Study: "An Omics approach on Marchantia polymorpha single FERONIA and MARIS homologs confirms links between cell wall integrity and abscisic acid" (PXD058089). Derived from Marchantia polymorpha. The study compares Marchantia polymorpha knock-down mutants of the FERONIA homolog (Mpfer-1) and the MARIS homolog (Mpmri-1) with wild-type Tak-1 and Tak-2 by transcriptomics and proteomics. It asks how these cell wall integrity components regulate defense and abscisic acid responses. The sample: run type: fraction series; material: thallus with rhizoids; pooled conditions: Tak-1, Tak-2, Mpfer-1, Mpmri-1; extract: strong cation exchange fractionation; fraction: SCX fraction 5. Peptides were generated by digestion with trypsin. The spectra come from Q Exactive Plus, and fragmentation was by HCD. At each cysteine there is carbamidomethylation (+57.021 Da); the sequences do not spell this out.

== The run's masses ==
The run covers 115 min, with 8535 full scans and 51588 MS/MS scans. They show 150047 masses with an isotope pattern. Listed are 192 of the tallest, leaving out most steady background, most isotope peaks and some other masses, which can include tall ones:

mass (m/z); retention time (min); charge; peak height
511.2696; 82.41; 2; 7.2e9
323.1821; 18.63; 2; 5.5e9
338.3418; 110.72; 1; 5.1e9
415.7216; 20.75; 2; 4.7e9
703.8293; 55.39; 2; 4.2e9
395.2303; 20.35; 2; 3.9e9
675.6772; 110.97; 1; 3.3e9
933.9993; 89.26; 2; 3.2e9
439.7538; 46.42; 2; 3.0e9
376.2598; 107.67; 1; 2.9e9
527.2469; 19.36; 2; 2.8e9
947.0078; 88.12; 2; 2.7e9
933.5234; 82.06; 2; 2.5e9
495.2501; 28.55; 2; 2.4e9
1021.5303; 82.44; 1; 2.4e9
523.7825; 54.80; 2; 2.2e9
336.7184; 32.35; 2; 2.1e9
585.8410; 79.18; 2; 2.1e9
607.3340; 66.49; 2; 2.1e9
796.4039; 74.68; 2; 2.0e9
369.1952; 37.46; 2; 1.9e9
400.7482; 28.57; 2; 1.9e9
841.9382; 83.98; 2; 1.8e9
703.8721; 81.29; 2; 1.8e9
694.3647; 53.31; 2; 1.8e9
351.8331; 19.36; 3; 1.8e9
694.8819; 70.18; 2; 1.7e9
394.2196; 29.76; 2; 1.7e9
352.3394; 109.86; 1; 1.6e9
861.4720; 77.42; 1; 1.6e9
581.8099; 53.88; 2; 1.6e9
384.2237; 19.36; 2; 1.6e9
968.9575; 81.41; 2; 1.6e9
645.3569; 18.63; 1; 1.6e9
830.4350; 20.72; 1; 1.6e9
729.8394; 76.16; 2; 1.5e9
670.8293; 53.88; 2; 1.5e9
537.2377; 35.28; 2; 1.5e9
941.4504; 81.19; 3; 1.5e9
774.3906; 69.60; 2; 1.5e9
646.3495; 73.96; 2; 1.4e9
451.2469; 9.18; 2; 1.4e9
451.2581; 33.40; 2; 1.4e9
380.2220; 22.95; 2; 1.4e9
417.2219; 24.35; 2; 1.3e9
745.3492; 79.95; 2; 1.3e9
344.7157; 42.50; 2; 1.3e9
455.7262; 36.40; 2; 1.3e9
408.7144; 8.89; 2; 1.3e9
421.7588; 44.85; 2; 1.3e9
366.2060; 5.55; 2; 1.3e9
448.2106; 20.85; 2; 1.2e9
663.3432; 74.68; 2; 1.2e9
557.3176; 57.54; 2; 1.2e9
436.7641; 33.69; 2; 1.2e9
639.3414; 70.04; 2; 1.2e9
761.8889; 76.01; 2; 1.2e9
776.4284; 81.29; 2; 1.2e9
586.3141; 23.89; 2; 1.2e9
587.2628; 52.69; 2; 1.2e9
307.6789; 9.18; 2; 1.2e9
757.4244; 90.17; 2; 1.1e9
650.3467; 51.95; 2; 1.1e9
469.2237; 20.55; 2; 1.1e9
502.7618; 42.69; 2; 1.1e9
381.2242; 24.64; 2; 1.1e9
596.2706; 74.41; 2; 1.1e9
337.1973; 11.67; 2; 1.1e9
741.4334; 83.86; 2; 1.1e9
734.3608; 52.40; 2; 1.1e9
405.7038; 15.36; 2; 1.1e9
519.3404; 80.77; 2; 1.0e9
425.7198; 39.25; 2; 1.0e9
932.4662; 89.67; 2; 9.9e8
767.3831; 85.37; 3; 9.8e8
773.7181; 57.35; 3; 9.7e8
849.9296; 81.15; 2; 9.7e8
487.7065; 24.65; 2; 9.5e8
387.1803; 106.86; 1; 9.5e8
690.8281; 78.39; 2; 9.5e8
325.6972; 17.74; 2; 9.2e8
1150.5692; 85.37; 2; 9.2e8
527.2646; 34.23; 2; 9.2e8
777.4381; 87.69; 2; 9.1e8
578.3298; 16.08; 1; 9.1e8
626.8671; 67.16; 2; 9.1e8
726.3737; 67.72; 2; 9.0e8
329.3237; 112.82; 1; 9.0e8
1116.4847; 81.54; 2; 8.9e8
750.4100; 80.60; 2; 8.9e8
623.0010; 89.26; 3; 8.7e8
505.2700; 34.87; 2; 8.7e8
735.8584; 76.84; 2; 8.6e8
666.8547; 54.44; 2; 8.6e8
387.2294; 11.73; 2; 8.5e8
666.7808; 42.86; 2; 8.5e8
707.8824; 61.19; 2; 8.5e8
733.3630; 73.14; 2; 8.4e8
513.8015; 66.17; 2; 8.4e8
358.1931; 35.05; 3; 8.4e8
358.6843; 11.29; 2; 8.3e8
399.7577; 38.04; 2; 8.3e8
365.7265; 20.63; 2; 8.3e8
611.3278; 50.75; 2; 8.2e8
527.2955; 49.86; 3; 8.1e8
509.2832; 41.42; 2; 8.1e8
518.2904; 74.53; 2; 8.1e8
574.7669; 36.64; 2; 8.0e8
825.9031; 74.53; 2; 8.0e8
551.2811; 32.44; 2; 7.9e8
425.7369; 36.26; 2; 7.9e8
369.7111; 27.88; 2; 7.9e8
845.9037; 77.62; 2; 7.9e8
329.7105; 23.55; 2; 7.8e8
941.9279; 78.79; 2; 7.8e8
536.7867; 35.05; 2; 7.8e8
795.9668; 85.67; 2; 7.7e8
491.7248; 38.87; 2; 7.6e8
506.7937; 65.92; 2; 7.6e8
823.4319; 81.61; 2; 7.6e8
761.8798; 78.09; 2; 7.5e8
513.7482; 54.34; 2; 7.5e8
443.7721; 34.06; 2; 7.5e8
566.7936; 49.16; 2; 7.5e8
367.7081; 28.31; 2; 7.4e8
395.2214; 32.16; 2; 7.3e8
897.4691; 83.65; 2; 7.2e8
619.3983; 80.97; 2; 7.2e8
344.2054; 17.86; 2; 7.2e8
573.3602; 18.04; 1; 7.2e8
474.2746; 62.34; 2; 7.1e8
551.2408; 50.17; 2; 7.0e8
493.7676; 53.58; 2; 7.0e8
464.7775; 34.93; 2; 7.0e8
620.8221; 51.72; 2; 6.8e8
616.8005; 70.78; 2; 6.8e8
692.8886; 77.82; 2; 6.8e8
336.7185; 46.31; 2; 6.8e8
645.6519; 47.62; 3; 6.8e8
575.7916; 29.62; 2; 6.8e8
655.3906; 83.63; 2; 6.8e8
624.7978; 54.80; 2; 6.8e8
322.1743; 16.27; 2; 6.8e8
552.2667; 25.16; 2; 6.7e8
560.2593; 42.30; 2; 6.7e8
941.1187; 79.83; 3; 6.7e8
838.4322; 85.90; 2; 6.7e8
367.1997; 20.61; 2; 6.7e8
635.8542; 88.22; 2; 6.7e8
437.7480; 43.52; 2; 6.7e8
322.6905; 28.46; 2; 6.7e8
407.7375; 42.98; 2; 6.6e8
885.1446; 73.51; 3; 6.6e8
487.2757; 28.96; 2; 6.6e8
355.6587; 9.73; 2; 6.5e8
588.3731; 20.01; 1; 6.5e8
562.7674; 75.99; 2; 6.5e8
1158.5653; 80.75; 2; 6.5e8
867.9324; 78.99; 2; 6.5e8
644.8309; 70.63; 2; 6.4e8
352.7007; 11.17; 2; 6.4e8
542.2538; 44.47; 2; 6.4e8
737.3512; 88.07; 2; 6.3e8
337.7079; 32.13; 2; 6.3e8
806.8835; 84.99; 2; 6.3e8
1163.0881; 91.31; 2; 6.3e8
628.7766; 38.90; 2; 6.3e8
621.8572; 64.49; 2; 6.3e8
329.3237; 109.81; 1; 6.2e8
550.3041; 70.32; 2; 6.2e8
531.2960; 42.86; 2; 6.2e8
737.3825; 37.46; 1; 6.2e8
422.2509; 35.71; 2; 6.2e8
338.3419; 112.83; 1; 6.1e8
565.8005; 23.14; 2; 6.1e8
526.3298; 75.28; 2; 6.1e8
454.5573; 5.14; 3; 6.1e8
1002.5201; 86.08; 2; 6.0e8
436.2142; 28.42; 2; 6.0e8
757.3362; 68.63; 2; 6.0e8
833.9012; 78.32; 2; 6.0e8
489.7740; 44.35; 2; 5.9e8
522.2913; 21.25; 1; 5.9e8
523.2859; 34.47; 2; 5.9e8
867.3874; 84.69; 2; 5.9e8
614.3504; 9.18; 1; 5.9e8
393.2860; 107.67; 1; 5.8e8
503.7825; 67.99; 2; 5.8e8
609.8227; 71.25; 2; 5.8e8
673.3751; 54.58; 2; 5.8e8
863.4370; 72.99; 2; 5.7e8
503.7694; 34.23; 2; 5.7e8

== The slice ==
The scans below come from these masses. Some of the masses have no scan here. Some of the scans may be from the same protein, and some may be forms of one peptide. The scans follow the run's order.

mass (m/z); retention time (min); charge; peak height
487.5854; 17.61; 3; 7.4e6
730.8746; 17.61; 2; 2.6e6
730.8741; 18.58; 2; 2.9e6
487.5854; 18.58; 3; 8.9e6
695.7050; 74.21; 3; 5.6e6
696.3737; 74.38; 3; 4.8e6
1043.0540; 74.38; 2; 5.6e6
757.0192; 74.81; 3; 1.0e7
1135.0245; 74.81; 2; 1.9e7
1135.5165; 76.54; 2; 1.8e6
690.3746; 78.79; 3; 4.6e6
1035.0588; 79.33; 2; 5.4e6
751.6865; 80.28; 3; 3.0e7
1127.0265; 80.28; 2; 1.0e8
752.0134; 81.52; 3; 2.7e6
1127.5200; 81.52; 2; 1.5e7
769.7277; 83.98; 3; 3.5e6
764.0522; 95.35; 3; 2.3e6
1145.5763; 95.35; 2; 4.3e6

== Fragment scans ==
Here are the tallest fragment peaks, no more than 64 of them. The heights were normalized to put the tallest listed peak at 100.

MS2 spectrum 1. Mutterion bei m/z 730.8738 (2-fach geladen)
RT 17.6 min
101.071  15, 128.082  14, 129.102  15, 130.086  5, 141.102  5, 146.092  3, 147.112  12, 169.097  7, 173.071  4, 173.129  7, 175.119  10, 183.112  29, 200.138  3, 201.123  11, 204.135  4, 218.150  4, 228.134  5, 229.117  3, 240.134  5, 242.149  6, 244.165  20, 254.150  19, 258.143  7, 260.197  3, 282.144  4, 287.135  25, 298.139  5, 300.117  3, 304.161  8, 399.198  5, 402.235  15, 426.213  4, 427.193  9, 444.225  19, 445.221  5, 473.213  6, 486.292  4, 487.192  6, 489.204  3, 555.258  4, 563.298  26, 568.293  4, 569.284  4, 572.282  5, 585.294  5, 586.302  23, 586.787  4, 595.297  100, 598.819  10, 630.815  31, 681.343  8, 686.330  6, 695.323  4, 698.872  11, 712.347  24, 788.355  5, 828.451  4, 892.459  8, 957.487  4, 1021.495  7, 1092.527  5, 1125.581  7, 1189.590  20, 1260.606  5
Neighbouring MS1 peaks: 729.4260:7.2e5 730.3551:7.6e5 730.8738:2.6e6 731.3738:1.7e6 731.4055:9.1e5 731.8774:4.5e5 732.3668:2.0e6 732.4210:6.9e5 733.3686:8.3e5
Marked peaks: 129.102 y1-H2O; 130.086 y1-NH3; 141.102 internal-AP-CO; 147.112 y1; 169.097 internal-AP; 173.129 a2; 183.112 b2-H2O; 200.138 y2-H2O; 201.123 b2; 218.150 y2; 240.134 internal-APA; 244.165 a3; 254.150 b3-H2O; 298.139 internal-PAE; 402.235 y4; 563.298 y11-CH4SO^2; 569.284 b6; 586.787 y11-NH3^2; 595.297 y11^2; 598.819 y12-CH4SO^2; 630.815 y12^2; 681.343 y13^2; 698.872 prec-CH4SO^2; 828.451 y8-CH4SO; 892.459 y8; 1021.495 y9; 1092.527 y10; 1125.581 y11-CH4SO; 1189.590 y11
Potential peptides: {"VTAPAETM(+15.99)NKPSAK": "99%"}
Source protein: NADPH-protochlorophyllide oxidoreductase (AXG93_3825s1070, A0A176W842)

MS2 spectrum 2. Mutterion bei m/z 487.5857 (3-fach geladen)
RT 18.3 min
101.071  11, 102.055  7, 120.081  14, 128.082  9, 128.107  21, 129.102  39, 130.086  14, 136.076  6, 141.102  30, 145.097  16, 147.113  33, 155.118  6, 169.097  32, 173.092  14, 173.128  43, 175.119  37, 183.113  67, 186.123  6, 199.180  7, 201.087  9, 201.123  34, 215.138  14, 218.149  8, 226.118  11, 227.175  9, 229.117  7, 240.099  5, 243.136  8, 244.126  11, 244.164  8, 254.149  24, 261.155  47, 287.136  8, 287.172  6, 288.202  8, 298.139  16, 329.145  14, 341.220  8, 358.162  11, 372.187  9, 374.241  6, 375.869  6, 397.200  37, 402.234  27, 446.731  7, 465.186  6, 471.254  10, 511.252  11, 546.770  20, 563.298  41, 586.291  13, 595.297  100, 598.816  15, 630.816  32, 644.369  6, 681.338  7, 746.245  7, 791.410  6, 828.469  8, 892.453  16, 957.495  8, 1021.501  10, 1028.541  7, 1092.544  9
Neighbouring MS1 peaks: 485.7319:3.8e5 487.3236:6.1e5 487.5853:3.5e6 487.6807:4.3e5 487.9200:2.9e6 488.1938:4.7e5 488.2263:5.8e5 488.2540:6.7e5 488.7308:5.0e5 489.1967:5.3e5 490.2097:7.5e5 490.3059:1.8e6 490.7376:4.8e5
The same neutral mass as scan 1, at another charge. The peaks in common include that scan's y2, y4, y8, y9, y10, y11^2, y12^2 and y13^2.
Marked peaks: 102.055 E immonium; 129.102 y1-H2O; 130.086 y1-NH3; 141.102 internal-AP-CO; 145.097 internal-TA-CO; 147.113 y1; 169.097 internal-AP; 173.092 internal-TA; 173.128 a2; 183.113 b2-H2O; 201.087 internal-AE; 201.123 b2; 218.149 y2; 244.164 a3; 254.149 b3-H2O; 287.172 y3-H2O; 298.139 internal-PAE; 397.200 y11^3; 402.234 y4; 446.731 y8^2; 511.252 y9^2; 546.770 y10^2; 563.298 y11-CH4SO^2; 586.291 y11-H2O^2; 595.297 y11^2; 598.816 y12-CH4SO^2; 630.816 y12^2; 644.369 y6; 681.338 y13^2; 791.410 y7; 892.453 y8; 957.495 y9-CH4SO; 1021.501 y9; 1028.541 y10-CH4SO; 1092.544 y10
Potential peptides: {"VTAPAETM(+15.99)NKPSAK": "99%"}
Source protein: NADPH-protochlorophyllide oxidoreductase (AXG93_3825s1070, A0A176W842)

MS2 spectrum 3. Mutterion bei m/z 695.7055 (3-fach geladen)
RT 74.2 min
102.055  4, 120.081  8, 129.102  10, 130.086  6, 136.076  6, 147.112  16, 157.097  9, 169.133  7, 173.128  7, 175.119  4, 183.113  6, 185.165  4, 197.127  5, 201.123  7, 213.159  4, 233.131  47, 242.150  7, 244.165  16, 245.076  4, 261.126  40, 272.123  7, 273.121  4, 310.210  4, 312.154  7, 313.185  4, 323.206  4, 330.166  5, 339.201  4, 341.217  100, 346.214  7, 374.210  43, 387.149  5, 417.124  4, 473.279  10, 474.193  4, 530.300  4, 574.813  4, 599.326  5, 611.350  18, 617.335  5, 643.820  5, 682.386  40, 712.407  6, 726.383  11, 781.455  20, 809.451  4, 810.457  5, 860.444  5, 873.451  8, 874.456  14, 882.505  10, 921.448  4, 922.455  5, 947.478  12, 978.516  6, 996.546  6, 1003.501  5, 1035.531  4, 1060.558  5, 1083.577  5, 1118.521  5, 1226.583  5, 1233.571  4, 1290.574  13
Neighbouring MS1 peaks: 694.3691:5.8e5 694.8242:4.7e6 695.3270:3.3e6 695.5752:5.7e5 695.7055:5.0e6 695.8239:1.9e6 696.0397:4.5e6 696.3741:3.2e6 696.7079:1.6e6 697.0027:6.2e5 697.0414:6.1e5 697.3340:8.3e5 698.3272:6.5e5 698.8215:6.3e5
Marked peaks: 129.102 y1-H2O; 130.086 y1-NH3; 147.112 y1; 157.097 internal-VG; 173.128 internal-SI-CO; 183.113 internal-SI-H2O; 185.165 internal-IV-CO; 197.127 b2-CH4SO; 201.123 internal-SI; 213.159 internal-IV; 233.131 a2; 244.165 y2; 261.126 b2; 310.210 b3-CH4SO; 323.206 y3-H2O; 341.217 y3; 346.214 a3; 374.210 b3; 473.279 b4; 530.300 b5; 611.350 y6; 617.335 b6; 682.386 y7; 712.407 b7-H2O; 726.383 y15-NH3^2; 781.455 y8; 882.505 y9; 996.546 y10; 1083.577 y11
Potential peptides: {"M(+15.99)IIVGSITGNSNTVAGNVPPK": "99%"}
Source protein: NADPH-protochlorophyllide oxidoreductase (AXG93_3825s1070, A0A176W842)

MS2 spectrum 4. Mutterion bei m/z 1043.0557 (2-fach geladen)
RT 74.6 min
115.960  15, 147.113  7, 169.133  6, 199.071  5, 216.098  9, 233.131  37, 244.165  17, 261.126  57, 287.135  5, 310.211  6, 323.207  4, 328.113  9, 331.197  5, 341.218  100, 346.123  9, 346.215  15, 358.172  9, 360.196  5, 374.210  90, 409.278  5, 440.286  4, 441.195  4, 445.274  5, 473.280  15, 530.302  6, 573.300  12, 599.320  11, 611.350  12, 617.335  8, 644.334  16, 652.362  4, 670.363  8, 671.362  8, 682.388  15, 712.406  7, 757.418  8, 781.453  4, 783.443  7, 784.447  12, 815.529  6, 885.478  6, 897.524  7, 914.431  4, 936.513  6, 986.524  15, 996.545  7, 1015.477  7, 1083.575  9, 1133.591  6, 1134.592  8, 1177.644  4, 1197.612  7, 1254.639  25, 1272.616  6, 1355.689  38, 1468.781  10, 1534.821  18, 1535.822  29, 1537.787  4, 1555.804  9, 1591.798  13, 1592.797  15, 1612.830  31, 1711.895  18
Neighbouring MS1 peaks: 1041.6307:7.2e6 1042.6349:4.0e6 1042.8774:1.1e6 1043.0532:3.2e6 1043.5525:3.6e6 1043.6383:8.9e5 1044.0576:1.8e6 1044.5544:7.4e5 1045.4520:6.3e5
The same neutral mass as scan 3, in a different charge state and at about the same time. Recurring here: scan 3's y1, y2, y3, y6, y7, y8, y10 and y11.
Marked peaks: 147.113 y1; 216.098 internal-NT; 233.131 a2; 244.165 y2; 261.126 b2; 310.211 b3-CH4SO; 323.207 y3-H2O; 341.218 y3; 346.215 a3; 374.210 b3; 409.278 b4-CH4SO; 440.286 y4; 473.280 b4; 530.302 b5; 611.350 y6; 617.335 b6; 682.388 y7; 712.406 b7-H2O; 781.453 y8; 996.545 y10; 1083.575 y11; 1197.612 y12; 1254.639 y13; 1355.689 y14; 1468.781 y15; 1537.787 y16-H2O; 1555.804 y16; 1612.830 y17; 1711.895 y18
Potential peptides: {"M(+15.99)IIVGSITGNSNTVAGNVPPK": "99%"}
Source protein: NADPH-protochlorophyllide oxidoreductase (AXG93_3825s1070, A0A176W842)

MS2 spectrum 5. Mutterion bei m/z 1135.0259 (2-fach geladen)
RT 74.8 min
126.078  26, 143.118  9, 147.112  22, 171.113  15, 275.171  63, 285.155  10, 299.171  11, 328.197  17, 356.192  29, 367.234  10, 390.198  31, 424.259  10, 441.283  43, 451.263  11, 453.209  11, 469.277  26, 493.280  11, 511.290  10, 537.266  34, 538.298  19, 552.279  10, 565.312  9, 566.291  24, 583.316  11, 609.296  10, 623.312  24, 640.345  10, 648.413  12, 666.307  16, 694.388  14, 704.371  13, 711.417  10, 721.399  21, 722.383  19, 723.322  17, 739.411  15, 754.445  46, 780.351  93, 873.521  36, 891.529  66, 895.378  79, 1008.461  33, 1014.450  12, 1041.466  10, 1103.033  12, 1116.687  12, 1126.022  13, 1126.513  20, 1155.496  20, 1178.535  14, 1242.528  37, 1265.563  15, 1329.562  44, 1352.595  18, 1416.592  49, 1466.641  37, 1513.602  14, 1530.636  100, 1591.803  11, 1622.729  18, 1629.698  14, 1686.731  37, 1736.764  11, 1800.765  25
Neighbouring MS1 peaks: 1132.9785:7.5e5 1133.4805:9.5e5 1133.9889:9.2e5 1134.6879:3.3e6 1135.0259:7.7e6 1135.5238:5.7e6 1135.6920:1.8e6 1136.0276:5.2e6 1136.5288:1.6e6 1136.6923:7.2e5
Marked peaks: 143.118 a2; 147.112 y1; 171.113 b2; 275.171 y3; 285.155 internal-GLN; 299.171 b4; 328.197 a5; 356.192 b5; 390.198 y4; 441.283 a6; 451.263 b6-H2O; 469.277 b6; 537.266 y5; 565.312 b7-H2O; 566.291 b7-NH3; 583.316 b7; 623.312 b8-NH3; 640.345 b8; 666.307 y6; 711.417 a9; 721.399 b9-H2O; 722.383 b9-NH3; 723.322 y7; 739.411 b9; 780.351 y8; 895.378 y9; 1008.461 y10; 1014.450 y21^2; 1126.022 prec-H2O^2; 1126.513 prec-NH3^2; 1155.496 y11; 1178.535 y12-CH4SO; 1242.528 y12; 1265.563 y13-CH4SO; 1329.562 y13; 1352.595 y14-CH4SO; 1416.592 y14; 1466.641 y15-CH4SO; 1513.602 y15-NH3; 1530.636 y15; 1622.729 y17-CH4SO; 1629.698 y16; 1686.731 y17; 1736.764 y18-CH4SO; 1800.765 y18
Potential peptides: {"GLAGGLNGVNSSSM(+15.99)IDGGEFDGAK": "99%"}
Source protein: NADPH-protochlorophyllide oxidoreductase (AXG93_3825s1070, A0A176W842)

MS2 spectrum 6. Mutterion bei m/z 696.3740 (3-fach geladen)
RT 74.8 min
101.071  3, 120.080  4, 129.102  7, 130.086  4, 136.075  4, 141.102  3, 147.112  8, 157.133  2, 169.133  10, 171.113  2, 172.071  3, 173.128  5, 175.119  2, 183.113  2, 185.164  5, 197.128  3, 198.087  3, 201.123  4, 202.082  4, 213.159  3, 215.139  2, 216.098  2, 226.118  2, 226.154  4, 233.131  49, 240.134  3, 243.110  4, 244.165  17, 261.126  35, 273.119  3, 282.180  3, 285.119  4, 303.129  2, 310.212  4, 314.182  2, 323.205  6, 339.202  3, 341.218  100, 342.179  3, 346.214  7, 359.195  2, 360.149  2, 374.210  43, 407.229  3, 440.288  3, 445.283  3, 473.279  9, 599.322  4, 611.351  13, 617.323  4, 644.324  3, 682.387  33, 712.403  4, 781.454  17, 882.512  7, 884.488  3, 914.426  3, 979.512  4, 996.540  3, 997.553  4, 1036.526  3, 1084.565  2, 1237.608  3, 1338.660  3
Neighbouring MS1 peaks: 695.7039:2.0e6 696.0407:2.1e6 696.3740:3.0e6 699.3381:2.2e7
Marked peaks: 129.102 y1-H2O; 130.086 y1-NH3; 147.112 y1; 171.113 y3^2; 172.071 internal-GN; 173.128 internal-SI-CO; 183.113 internal-SI-H2O; 185.164 internal-IV-CO; 197.128 b2-CH4SO; 198.087 internal-NT-H2O; 201.123 internal-SI; 202.082 internal-NS; 213.159 internal-IV; 215.139 internal-IT; 216.098 internal-NT; 226.154 y2-H2O; 233.131 a2; 243.110 internal-AGN; 244.165 y2; 261.126 b2; 273.119 internal-TGN; 285.119 internal-SNT-H2O; 303.129 internal-SNT; 310.212 b3-CH4SO; 323.205 y3-H2O; 341.218 y3; 342.179 internal-VAGN; 346.214 a3; 359.195 internal-GSIT; 360.149 internal-TGNS; 374.210 b3; 440.288 y4; 445.283 a4; 473.279 b4; 611.351 y6; 682.387 y7; 712.403 b7-H2O; 781.454 y8; 979.512 y10-NH3; 996.540 y10; 1237.608 y13-NH3; 1338.660 y14-NH3
Potential peptides: {"M(+15.99)IIVGSITGNSNTVAGNVPPK at M+2": "85%", "M(+15.99)IIVGSITGN(+0.98)SNTVAGNVPPK at M+1": "5%", "M(+15.99)IIVGSITGNSN(+0.98)TVAGNVPPK at M+1": "5%"}
Deamidation and a 13C precursor both add about 1 Da.
Source protein: NADPH-protochlorophyllide oxidoreductase (AXG93_3825s1070, A0A176W842)

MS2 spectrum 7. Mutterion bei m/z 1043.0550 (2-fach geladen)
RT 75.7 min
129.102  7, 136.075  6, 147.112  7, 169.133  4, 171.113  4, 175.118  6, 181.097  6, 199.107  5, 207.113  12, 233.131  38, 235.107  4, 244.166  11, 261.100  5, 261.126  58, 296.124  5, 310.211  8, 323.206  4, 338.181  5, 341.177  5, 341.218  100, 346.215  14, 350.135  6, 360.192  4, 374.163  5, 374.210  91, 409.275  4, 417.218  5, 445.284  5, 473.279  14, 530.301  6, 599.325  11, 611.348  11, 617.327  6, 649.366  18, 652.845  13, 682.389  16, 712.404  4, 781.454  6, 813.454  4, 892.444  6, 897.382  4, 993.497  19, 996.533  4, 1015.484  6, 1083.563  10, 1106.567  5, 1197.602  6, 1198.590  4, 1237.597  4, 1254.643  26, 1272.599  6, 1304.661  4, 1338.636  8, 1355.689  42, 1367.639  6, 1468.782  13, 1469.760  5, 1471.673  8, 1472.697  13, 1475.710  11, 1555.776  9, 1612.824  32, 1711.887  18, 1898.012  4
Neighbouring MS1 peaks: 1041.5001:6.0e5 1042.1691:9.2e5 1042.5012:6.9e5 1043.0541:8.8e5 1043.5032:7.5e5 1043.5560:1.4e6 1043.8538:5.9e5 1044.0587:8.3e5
Same neutral mass as scan 3, at another charge. The peaks in common include scan 3's y1, y2, y3, y6, y7, y8, y10 and y11.
Marked peaks: 129.102 y1-H2O; 147.112 y1; 171.113 internal-VA; 233.131 a2; 244.166 y2; 261.126 b2; 310.211 b3-CH4SO; 323.206 y3-H2O; 341.218 y3; 346.215 a3; 374.210 b3; 445.284 a4; 473.279 b4; 530.301 b5; 599.325 y12^2; 611.348 y6; 617.327 b6; 682.389 y7; 712.404 b7-H2O; 781.454 y8; 813.454 b8-H2O; 996.533 y10; 1083.563 y11; 1197.602 y12; 1237.597 y13-NH3; 1254.643 y13; 1304.661 b13; 1355.689 y14; 1468.782 y15; 1612.824 y17; 1711.887 y18
Potential peptides: {"M(+15.99)IIVGSITGNSNTVAGNVPPK": "99%"}
Source protein: NADPH-protochlorophyllide oxidoreductase (AXG93_3825s1070, A0A176W842)

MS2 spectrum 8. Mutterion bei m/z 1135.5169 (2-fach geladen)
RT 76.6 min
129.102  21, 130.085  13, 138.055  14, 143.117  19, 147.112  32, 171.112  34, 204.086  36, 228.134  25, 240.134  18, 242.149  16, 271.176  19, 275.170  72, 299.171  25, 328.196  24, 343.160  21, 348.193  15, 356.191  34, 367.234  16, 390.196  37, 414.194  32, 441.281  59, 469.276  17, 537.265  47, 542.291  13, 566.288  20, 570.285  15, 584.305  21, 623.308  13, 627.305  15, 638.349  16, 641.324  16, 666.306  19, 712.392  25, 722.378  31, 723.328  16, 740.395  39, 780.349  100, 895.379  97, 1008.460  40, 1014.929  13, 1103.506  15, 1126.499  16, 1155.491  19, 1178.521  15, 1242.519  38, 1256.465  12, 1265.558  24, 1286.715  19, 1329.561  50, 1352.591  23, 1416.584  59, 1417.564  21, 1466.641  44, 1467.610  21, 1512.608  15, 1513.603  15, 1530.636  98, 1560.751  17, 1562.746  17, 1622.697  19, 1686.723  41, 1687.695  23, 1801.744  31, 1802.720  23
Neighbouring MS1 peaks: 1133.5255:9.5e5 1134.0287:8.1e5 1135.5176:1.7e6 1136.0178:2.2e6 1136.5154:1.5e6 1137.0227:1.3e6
Relative to scan 5, this peptide measures about 0.98 Da heavier. Shared peaks include scan 5's y9, y10, y11, y12, y13, y14, y15 and y17. Moved by the same mass, divided by the ion's charge: that scan's b7 to 584.305, b8 to 641.324, b9 to 740.395, y18 to 1801.744, y21^2 to 1014.929.
Marked peaks: 129.102 y1-H2O; 130.085 y1-NH3; 143.117 a2; 147.112 y1; 171.112 b2; 228.134 internal-GGL; 242.149 b3; 271.176 a4; 275.170 y3; 299.171 b4; 328.196 a5; 343.160 internal-GGLN(+0.98); 356.191 b5; 390.196 y4; 441.281 a6; 469.276 b6; 537.265 y5; 566.288 b7-H2O; 584.305 b7; 623.308 b8-H2O; 641.324 b8; 666.306 y6; 712.392 a9; 722.378 b9-H2O; 723.328 y7; 740.395 b9; 780.349 y8; 895.379 y9; 1008.460 y10; 1014.929 y21^2; 1103.506 prec-CH4SO^2; 1126.499 prec-H2O^2; 1155.491 y11; 1178.521 y12-CH4SO; 1242.519 y12; 1265.558 y13-CH4SO; 1329.561 y13; 1352.591 y14-CH4SO; 1416.584 y14; 1466.641 y15-CH4SO; 1512.608 y15-H2O; 1513.603 y15-NH3; 1530.636 y15; 1686.723 y17; 1801.744 y18
Potential peptides: {"GLAGGLN(+0.98)GVNSSSM(+15.99)IDGGEFDGAK": "99%"}
Source protein: NADPH-protochlorophyllide oxidoreductase (AXG93_3825s1070, A0A176W842)

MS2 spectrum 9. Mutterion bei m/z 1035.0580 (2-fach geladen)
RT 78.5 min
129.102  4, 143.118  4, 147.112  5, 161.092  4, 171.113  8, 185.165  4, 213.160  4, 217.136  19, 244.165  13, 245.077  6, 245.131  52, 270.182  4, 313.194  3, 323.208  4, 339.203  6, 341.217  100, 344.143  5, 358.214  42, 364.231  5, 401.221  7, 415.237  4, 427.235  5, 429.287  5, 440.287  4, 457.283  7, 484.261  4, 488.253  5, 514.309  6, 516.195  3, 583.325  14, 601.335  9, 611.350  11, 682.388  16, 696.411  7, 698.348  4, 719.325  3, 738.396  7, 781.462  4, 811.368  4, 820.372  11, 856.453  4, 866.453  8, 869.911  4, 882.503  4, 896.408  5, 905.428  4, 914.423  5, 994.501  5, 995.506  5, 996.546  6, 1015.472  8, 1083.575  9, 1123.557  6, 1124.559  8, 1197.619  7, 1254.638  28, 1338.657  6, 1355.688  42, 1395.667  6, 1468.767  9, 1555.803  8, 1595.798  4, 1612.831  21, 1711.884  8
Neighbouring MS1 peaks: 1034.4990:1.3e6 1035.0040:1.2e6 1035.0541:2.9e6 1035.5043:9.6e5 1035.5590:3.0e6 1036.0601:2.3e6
Compared with scan 3, this peptide measures about 15.99 Da lighter. Shared peaks include scan 3's y2, y3, y6, y7, y8, y9, y10 and y11. Shifted by that mass: that scan's b2 to 245.131, b3 to 358.214, b4 to 457.283, b5 to 514.309, b6 to 601.335.
Marked peaks: 129.102 y1-H2O; 143.118 internal-VA-CO; 147.112 y1; 171.113 internal-VA; 185.165 internal-IV-CO; 213.160 internal-IV; 217.136 a2; 244.165 y2; 245.131 b2; 270.182 internal-IVG; 323.208 y3-H2O; 341.217 y3; 358.214 b3; 429.287 a4; 440.287 y4; 457.283 b4; 514.309 b5; 583.325 b6-H2O; 601.335 b6; 611.350 y6; 682.388 y7; 696.411 b7-H2O; 781.462 y8; 856.453 y18^2; 882.503 y9; 996.546 y10; 1083.575 y11; 1197.619 y12; 1254.638 y13; 1338.657 y14-NH3; 1355.688 y14; 1468.767 y15; 1555.803 y16; 1595.798 y17-NH3; 1612.831 y17; 1711.884 y18
Potential peptides: {"MIIVGSITGNSNTVAGNVPPK": "99%"}
Source protein: NADPH-protochlorophyllide oxidoreductase (AXG93_3825s1070, A0A176W842)

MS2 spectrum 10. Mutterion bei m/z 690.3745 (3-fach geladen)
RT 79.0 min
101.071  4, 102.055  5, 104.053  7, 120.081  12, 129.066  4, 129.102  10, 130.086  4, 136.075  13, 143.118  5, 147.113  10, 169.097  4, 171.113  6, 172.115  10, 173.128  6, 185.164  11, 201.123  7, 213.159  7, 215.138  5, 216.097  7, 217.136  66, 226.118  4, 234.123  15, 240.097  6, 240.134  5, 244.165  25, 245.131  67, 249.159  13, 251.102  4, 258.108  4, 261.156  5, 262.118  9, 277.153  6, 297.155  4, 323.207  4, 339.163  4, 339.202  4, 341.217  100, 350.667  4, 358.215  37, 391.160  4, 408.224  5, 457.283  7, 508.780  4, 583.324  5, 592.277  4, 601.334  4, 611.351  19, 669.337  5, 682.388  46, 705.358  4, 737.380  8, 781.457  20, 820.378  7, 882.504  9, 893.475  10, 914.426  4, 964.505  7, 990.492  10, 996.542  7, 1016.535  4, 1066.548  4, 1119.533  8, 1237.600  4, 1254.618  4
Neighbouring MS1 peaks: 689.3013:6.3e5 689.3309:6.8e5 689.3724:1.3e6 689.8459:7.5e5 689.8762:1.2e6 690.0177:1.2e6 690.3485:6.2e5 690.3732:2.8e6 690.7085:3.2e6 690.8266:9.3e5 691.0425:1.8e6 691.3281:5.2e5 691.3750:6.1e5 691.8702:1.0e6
The same neutral mass as scan 9, in a different charge state and at about the same time. The peaks in common include that scan's y1, y2, y3, y6, y7, y8, y9 and y10.
Marked peaks: 101.071 internal-AG-CO; 104.053 M immonium; 129.066 internal-AG; 129.102 y1-H2O; 130.086 y1-NH3; 147.113 y1; 171.113 y3^2; 173.128 internal-SI-CO; 185.164 internal-IV-CO; 201.123 internal-SI; 213.159 internal-IV; 215.138 internal-IT; 216.097 internal-NT; 217.136 a2; 244.165 y2; 245.131 b2; 323.207 y3-H2O; 341.217 y3; 358.215 b3; 408.224 internal-NVPP; 457.283 b4; 583.324 b6-H2O; 601.334 b6; 611.351 y6; 669.337 y14-H2O^2; 682.388 y7; 781.457 y8; 882.504 y9; 996.542 y10; 1066.548 y11-NH3; 1237.600 y13-NH3
Potential peptides: {"MIIVGSITGNSNTVAGNVPPK": "99%"}
Source protein: NADPH-protochlorophyllide oxidoreductase (AXG93_3825s1070, A0A176W842)
Likely also present: NFEGLDLGQMEK, charge 2, m/z 690.83; its peaks: 262.118 b2; 391.160 b3; 592.277 y5; 705.358 y6; 990.492 y9; 1119.533 y10

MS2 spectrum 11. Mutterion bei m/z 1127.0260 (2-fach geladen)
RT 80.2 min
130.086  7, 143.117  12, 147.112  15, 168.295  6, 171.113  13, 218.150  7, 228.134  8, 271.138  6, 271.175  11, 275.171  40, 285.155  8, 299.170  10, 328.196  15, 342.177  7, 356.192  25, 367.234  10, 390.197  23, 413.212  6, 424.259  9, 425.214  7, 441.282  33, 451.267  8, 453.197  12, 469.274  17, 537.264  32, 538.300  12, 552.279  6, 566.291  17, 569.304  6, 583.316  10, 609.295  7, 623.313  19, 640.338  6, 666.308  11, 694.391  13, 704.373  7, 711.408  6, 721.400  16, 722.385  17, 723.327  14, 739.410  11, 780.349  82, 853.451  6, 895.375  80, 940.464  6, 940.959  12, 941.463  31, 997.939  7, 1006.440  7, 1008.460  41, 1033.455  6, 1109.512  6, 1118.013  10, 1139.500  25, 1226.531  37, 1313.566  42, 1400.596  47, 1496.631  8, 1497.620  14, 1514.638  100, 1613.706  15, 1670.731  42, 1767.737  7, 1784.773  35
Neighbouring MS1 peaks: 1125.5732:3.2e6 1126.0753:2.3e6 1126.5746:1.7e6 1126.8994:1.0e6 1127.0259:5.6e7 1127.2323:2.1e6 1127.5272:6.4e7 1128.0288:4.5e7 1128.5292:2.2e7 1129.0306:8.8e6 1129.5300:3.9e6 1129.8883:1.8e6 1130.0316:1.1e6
Compared with scan 5, this peptide measures about 16.00 Da lighter. The peaks in common include scan 5's y3, y4, y5, y6, y7, y8, y9 and y10. Shifted by that mass: that scan's y11 to 1139.500, y12 to 1226.531, y13 to 1313.566, y14 to 1400.596, y15 to 1514.638.
Marked peaks: 130.086 y1-NH3; 143.117 a2; 147.112 y1; 171.113 b2; 218.150 y2; 228.134 internal-LN; 271.138 internal-NGV; 271.175 a4; 275.171 y3; 285.155 internal-GLN; 299.170 b4; 328.196 a5; 342.177 internal-GGLN; 356.192 b5; 390.197 y4; 441.282 a6; 451.267 b6-H2O; 469.274 b6; 537.264 y5; 566.291 b7-NH3; 583.316 b7; 623.313 b8-NH3; 640.338 b8; 666.308 y6; 711.408 a9; 721.400 b9-H2O; 722.385 b9-NH3; 723.327 y7; 739.410 b9; 780.349 y8; 853.451 b10; 895.375 y9; 997.939 y21-NH3^2; 1008.460 y10; 1033.455 y22-NH3^2; 1118.013 prec-H2O^2; 1139.500 y11; 1226.531 y12; 1313.566 y13; 1400.596 y14; 1496.631 y15-H2O; 1497.620 y15-NH3; 1514.638 y15; 1613.706 y16; 1670.731 y17; 1767.737 y18-NH3; 1784.773 y18
Potential peptides: {"GLAGGLNGVNSSSMIDGGEFDGAK": "99%"}
Source protein: NADPH-protochlorophyllide oxidoreductase (AXG93_3825s1070, A0A176W842)

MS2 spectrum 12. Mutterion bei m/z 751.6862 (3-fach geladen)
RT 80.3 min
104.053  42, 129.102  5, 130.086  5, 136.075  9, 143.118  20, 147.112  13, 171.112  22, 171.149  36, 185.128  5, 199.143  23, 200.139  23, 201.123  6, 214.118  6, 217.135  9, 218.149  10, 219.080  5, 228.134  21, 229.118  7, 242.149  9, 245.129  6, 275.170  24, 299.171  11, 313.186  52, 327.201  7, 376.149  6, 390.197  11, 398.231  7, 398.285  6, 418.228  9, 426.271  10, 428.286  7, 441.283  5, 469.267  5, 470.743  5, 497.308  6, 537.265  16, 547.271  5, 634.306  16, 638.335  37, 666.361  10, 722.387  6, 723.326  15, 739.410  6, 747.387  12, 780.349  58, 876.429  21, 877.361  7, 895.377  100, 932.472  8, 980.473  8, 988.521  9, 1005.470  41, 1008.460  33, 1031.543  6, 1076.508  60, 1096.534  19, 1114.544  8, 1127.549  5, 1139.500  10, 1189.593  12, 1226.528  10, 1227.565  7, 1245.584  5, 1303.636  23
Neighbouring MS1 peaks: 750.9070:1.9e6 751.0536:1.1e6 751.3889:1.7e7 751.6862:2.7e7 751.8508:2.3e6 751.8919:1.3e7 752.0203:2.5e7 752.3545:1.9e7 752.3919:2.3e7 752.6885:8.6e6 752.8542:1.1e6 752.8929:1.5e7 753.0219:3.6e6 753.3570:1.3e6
The same neutral mass as scan 11, at another charge and at about the same time. Recurring here: that scan's y4, y5, y7, y8, y9, y10, y11 and y12.
Marked peaks: 104.053 M immonium; 129.102 y1-H2O; 130.086 y1-NH3; 143.118 a2; 147.112 y1; 171.112 b2; 185.128 internal-LA; 200.139 y2-H2O; 201.123 y2-NH3; 214.118 internal-VN; 217.135 internal-MI-CO; 218.149 y2; 219.080 internal-SM; 228.134 internal-LN; 229.118 internal-ID; 242.149 b3; 245.129 internal-MI; 275.170 y3; 299.171 b4; 390.197 y4; 537.265 y5; 722.387 b9-NH3; 723.326 y7; 739.410 b9; 780.349 y8; 877.361 y9-H2O; 895.377 y9; 1008.460 y10; 1096.534 b13-H2O; 1114.544 b13; 1139.500 y11; 1226.528 y12; 1227.565 b14-H2O; 1245.584 b14
Potential peptides: {"GLAGGLNGVNSSSMIDGGEFDGAK": "99%"}
Source protein: NADPH-protochlorophyllide oxidoreductase (AXG93_3825s1070, A0A176W842)

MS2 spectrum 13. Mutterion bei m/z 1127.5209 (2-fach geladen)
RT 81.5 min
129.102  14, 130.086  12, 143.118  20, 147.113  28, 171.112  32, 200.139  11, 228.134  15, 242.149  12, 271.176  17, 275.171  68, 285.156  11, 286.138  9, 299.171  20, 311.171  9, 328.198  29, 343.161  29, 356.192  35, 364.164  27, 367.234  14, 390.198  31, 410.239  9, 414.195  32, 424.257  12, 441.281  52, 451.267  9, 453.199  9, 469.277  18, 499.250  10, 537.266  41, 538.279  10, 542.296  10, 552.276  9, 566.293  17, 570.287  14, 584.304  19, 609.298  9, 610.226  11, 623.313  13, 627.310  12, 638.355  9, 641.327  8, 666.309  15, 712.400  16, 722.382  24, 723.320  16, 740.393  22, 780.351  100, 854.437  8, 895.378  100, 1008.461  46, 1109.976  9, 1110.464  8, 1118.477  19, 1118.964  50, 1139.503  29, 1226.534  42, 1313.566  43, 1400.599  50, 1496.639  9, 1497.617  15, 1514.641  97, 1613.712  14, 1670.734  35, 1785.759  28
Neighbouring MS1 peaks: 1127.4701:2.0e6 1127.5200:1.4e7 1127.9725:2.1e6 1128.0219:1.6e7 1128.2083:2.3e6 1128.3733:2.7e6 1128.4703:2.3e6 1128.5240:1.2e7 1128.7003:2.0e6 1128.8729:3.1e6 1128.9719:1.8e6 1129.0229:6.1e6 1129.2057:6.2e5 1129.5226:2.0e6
Against scan 11, the neutral mass is about 0.99 Da heavier. Recurring here: scan 11's y10, y11, y12, y13, y14, y15, y16 and y17. Shifted by that mass: that scan's b7 to 584.304, b8 to 641.327, b9 to 740.393, b10 to 854.437, y18 to 1785.759.
Marked peaks: 129.102 y1-H2O; 130.086 y1-NH3; 143.118 a2; 147.113 y1; 171.112 b2; 200.139 y2-H2O; 228.134 internal-GGL; 242.149 b3; 271.176 a4; 275.171 y3; 286.138 internal-GLN(+0.98); 299.171 b4; 328.198 a5; 343.161 internal-GGLN(+0.98); 356.192 b5; 390.198 y4; 441.281 a6; 451.267 b6-H2O; 469.277 b6; 537.266 y5; 566.293 b7-H2O; 584.304 b7; 623.313 b8-H2O; 641.327 b8; 666.309 y6; 712.400 a9; 722.382 b9-H2O; 740.393 b9; 780.351 y8; 854.437 b10; 895.378 y9; 1008.461 y10; 1139.503 y11; 1226.534 y12; 1313.566 y13; 1400.599 y14; 1496.639 y15-H2O; 1497.617 y15-NH3; 1514.641 y15; 1613.712 y16; 1670.734 y17; 1785.759 y18
Potential peptides: {"GLAGGLN(+0.98)GVNSSSMIDGGEFDGAK": "99%"}
Source protein: NADPH-protochlorophyllide oxidoreductase (AXG93_3825s1070, A0A176W842)

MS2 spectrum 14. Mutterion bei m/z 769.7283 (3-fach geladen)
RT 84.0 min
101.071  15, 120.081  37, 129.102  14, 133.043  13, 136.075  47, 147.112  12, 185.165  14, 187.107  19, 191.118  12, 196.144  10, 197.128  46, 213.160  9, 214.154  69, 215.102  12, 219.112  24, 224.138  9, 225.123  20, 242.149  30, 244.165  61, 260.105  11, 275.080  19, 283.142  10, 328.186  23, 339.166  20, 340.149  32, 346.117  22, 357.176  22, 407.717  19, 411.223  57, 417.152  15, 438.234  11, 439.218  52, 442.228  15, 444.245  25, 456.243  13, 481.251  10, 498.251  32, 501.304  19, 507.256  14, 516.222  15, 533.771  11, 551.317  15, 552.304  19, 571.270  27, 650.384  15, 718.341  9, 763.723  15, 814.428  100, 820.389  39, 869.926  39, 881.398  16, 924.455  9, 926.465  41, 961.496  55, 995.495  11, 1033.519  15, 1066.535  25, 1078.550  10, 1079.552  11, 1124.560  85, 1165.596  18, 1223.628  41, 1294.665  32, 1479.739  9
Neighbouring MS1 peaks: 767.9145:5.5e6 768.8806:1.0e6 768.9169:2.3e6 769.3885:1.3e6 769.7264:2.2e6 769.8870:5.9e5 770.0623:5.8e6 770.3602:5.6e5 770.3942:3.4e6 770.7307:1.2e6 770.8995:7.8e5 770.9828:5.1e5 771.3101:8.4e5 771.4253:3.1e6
Marked peaks: 101.071 a1; 120.081 F immonium; 129.102 y1-H2O; 133.043 C(cam) immonium; 136.075 Y immonium; 147.112 y1; 185.165 internal-VL-CO; 187.107 y3^2; 213.160 internal-VL; 214.154 a2; 215.102 internal-DV; 224.138 b2-H2O; 225.123 b2-NH3; 242.149 b2; 244.165 y2; 260.105 internal-VC; 275.080 internal-CN; 328.186 internal-LDV; 339.166 b3-H2O; 340.149 b3-NH3; 346.117 internal-CNA; 357.176 b3; 407.717 y7^2; 417.152 internal-CNAA; 438.234 b4-H2O; 439.218 b4-NH3; 442.228 internal-PTDK; 456.243 b4; 481.251 y8^2; 501.304 y4; 507.256 internal-VYFP; 551.317 b5-H2O; 552.304 b5-NH3; 571.270 internal-PTDKE; 650.384 b6-H2O; 763.723 prec-H2O^3; 814.428 y7; 820.389 y14^2; 869.926 y15^2; 924.455 b8-H2O; 926.465 y16^2; 961.496 y8; 995.495 b9-H2O; 1033.519 y18^2; 1066.535 b10-H2O; 1124.560 y9; 1165.596 b11-H2O; 1223.628 y10; 1294.665 y11; 1479.739 y13
Potential peptides: {"QLDVLVCNAAVYFPTDKEPK": "99%"}
Source protein: NADPH-protochlorophyllide oxidoreductase (AXG93_3825s1070, A0A176W842)

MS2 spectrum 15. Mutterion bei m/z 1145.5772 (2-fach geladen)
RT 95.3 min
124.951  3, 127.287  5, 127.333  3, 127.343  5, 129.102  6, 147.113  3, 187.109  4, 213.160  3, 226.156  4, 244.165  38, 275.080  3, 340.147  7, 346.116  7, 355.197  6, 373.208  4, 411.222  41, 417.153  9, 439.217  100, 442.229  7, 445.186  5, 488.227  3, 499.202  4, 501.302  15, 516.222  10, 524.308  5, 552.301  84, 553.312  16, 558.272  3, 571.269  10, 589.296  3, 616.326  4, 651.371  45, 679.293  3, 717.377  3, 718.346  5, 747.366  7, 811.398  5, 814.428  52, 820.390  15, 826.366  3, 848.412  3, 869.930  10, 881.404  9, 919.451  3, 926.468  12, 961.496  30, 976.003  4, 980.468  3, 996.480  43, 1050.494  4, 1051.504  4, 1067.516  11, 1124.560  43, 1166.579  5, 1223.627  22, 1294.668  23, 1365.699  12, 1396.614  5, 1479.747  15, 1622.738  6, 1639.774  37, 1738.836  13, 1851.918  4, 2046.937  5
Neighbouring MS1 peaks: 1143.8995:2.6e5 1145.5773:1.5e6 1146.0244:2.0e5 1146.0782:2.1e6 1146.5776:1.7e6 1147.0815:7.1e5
Against scan 14, this peptide measures about 17.02 Da lighter. Recurring here: scan 14's y8, y9, y10, y11, y13, y14^2, y15^2 and y16^2. Moved by the same mass: scan 14's b3 to 340.147, b4 to 439.217.
Marked peaks: 129.102 y1-H2O; 147.113 y1; 213.160 internal-VL; 226.156 y2-H2O; 244.165 y2; 275.080 internal-CN; 340.147 b3; 346.116 internal-CNA; 355.197 y3-H2O; 373.208 y3; 411.222 a4; 417.153 internal-CNAA; 439.217 b4; 442.229 internal-PTDK; 445.186 internal-VCNA; 501.302 y4; 524.308 a5; 552.301 b5; 571.269 internal-PTDKE; 616.326 y5; 651.371 b6; 717.377 y6; 811.398 b7; 814.428 y7; 820.390 y14^2; 869.930 y15^2; 926.468 y16^2; 961.496 y8; 976.003 y17^2; 996.480 b9; 1050.494 b10-NH3; 1051.504 b10-NH3+i; 1067.516 b10; 1124.560 y9; 1166.579 b11; 1223.627 y10; 1294.668 y11; 1365.699 y12; 1479.747 y13; 1622.738 y14-NH3; 1639.774 y14; 1738.836 y15; 1851.918 y16
Potential peptides: {"(-17.03)-QLDVLVCNAAVYFPTDKEPK": "99%"}
Source protein: NADPH-protochlorophyllide oxidoreductase (AXG93_3825s1070, A0A176W842)

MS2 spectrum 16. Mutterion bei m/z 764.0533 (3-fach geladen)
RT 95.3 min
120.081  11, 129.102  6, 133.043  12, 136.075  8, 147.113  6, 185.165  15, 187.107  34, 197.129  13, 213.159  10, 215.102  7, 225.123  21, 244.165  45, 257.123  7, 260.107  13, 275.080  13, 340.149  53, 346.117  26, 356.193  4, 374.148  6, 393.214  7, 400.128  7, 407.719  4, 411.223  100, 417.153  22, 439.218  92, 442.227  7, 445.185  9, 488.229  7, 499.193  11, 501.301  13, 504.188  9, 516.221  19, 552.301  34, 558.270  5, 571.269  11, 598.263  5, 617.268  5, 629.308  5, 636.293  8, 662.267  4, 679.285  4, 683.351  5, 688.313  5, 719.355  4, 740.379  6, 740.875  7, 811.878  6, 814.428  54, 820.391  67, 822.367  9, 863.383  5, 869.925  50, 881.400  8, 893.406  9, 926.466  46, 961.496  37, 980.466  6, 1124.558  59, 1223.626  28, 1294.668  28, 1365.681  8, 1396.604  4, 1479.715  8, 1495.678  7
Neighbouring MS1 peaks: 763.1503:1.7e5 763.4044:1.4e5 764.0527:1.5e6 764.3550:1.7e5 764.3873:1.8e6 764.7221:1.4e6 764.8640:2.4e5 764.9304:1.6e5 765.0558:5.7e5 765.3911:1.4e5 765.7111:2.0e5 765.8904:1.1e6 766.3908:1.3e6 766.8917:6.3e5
The same neutral mass as scan 15, at another charge and at about the same time. Recurring here: scan 15's y7, y8, y9, y10, y11, y14^2, y15^2 and y16^2.
Marked peaks: 120.081 F immonium; 129.102 y1-H2O; 133.043 C(cam) immonium; 136.075 Y immonium; 147.113 y1; 185.165 internal-VL-CO; 187.107 y3^2; 197.129 a2; 213.159 internal-VL; 215.102 internal-DV; 225.123 b2; 244.165 y2; 257.123 internal-NAA; 260.107 internal-VC; 275.080 internal-CN; 340.149 b3; 346.117 internal-CNA; 356.193 internal-NAAV; 374.148 internal-VCN; 407.719 y7^2; 411.223 a4; 417.153 internal-CNAA; 439.218 b4; 442.227 internal-PTDK; 445.185 internal-VCNA; 501.301 y4; 552.301 b5; 571.269 internal-PTDKE; 683.351 y12^2; 740.379 y13^2; 740.875 y13^2+i; 811.878 y14-NH3^2; 814.428 y7; 820.391 y14^2; 869.925 y15^2; 926.466 y16^2; 961.496 y8; 1124.558 y9; 1223.626 y10; 1294.668 y11
Potential peptides: {"(-17.03)-QLDVLVCNAAVYFPTDKEPK": "99%"}
Source protein: NADPH-protochlorophyllide oxidoreductase (AXG93_3825s1070, A0A176W842)

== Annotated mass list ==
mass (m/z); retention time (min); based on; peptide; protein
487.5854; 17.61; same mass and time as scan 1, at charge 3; VTAPAETM(+15.99)NKPSAK; NADPH-protochlorophyllide oxidoreductase (A0A176W842)
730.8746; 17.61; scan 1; VTAPAETM(+15.99)NKPSAK; NADPH-protochlorophyllide oxidoreductase (A0A176W842)
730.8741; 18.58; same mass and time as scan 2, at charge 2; VTAPAETM(+15.99)NKPSAK; NADPH-protochlorophyllide oxidoreductase (A0A176W842)
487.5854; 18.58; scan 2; VTAPAETM(+15.99)NKPSAK; NADPH-protochlorophyllide oxidoreductase (A0A176W842)
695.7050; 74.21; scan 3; M(+15.99)IIVGSITGNSNTVAGNVPPK; NADPH-protochlorophyllide oxidoreductase (A0A176W842)
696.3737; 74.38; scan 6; M(+15.99)IIVGSITGNSNTVAGNVPPK at M+2; NADPH-protochlorophyllide oxidoreductase (A0A176W842)
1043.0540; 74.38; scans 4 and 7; M(+15.99)IIVGSITGNSNTVAGNVPPK; NADPH-protochlorophyllide oxidoreductase (A0A176W842)
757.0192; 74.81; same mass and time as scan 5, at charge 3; GLAGGLNGVNSSSM(+15.99)IDGGEFDGAK; NADPH-protochlorophyllide oxidoreductase (A0A176W842)
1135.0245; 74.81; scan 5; GLAGGLNGVNSSSM(+15.99)IDGGEFDGAK; NADPH-protochlorophyllide oxidoreductase (A0A176W842)
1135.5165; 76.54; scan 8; GLAGGLN(+0.98)GVNSSSM(+15.99)IDGGEFDGAK; NADPH-protochlorophyllide oxidoreductase (A0A176W842)
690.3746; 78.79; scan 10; MIIVGSITGNSNTVAGNVPPK; NADPH-protochlorophyllide oxidoreductase (A0A176W842)
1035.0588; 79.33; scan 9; MIIVGSITGNSNTVAGNVPPK; NADPH-protochlorophyllide oxidoreductase (A0A176W842)
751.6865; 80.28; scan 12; GLAGGLNGVNSSSMIDGGEFDGAK; NADPH-protochlorophyllide oxidoreductase (A0A176W842)
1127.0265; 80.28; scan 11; GLAGGLNGVNSSSMIDGGEFDGAK; NADPH-protochlorophyllide oxidoreductase (A0A176W842)
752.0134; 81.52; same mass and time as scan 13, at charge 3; GLAGGLN(+0.98)GVNSSSMIDGGEFDGAK; NADPH-protochlorophyllide oxidoreductase (A0A176W842)
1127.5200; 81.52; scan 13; GLAGGLN(+0.98)GVNSSSMIDGGEFDGAK; NADPH-protochlorophyllide oxidoreductase (A0A176W842)
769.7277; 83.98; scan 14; QLDVLVCNAAVYFPTDKEPK; NADPH-protochlorophyllide oxidoreductase (A0A176W842)
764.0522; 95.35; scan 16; (-17.03)-QLDVLVCNAAVYFPTDKEPK; NADPH-protochlorophyllide oxidoreductase (A0A176W842)
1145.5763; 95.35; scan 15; (-17.03)-QLDVLVCNAAVYFPTDKEPK; NADPH-protochlorophyllide oxidoreductase (A0A176W842)

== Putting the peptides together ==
- Scans 1, 2, 3, 4, 5, 6, 7, 8, 9, 10, 11, 12, 13, 14, 15 and 16: 4 peptides of NADPH-protochlorophyllide oxidoreductase (AXG93_3825s1070, A0A176W842). These scans cover residues 71-84, 167-186, 224-244 and 252-275 of its 402 residues.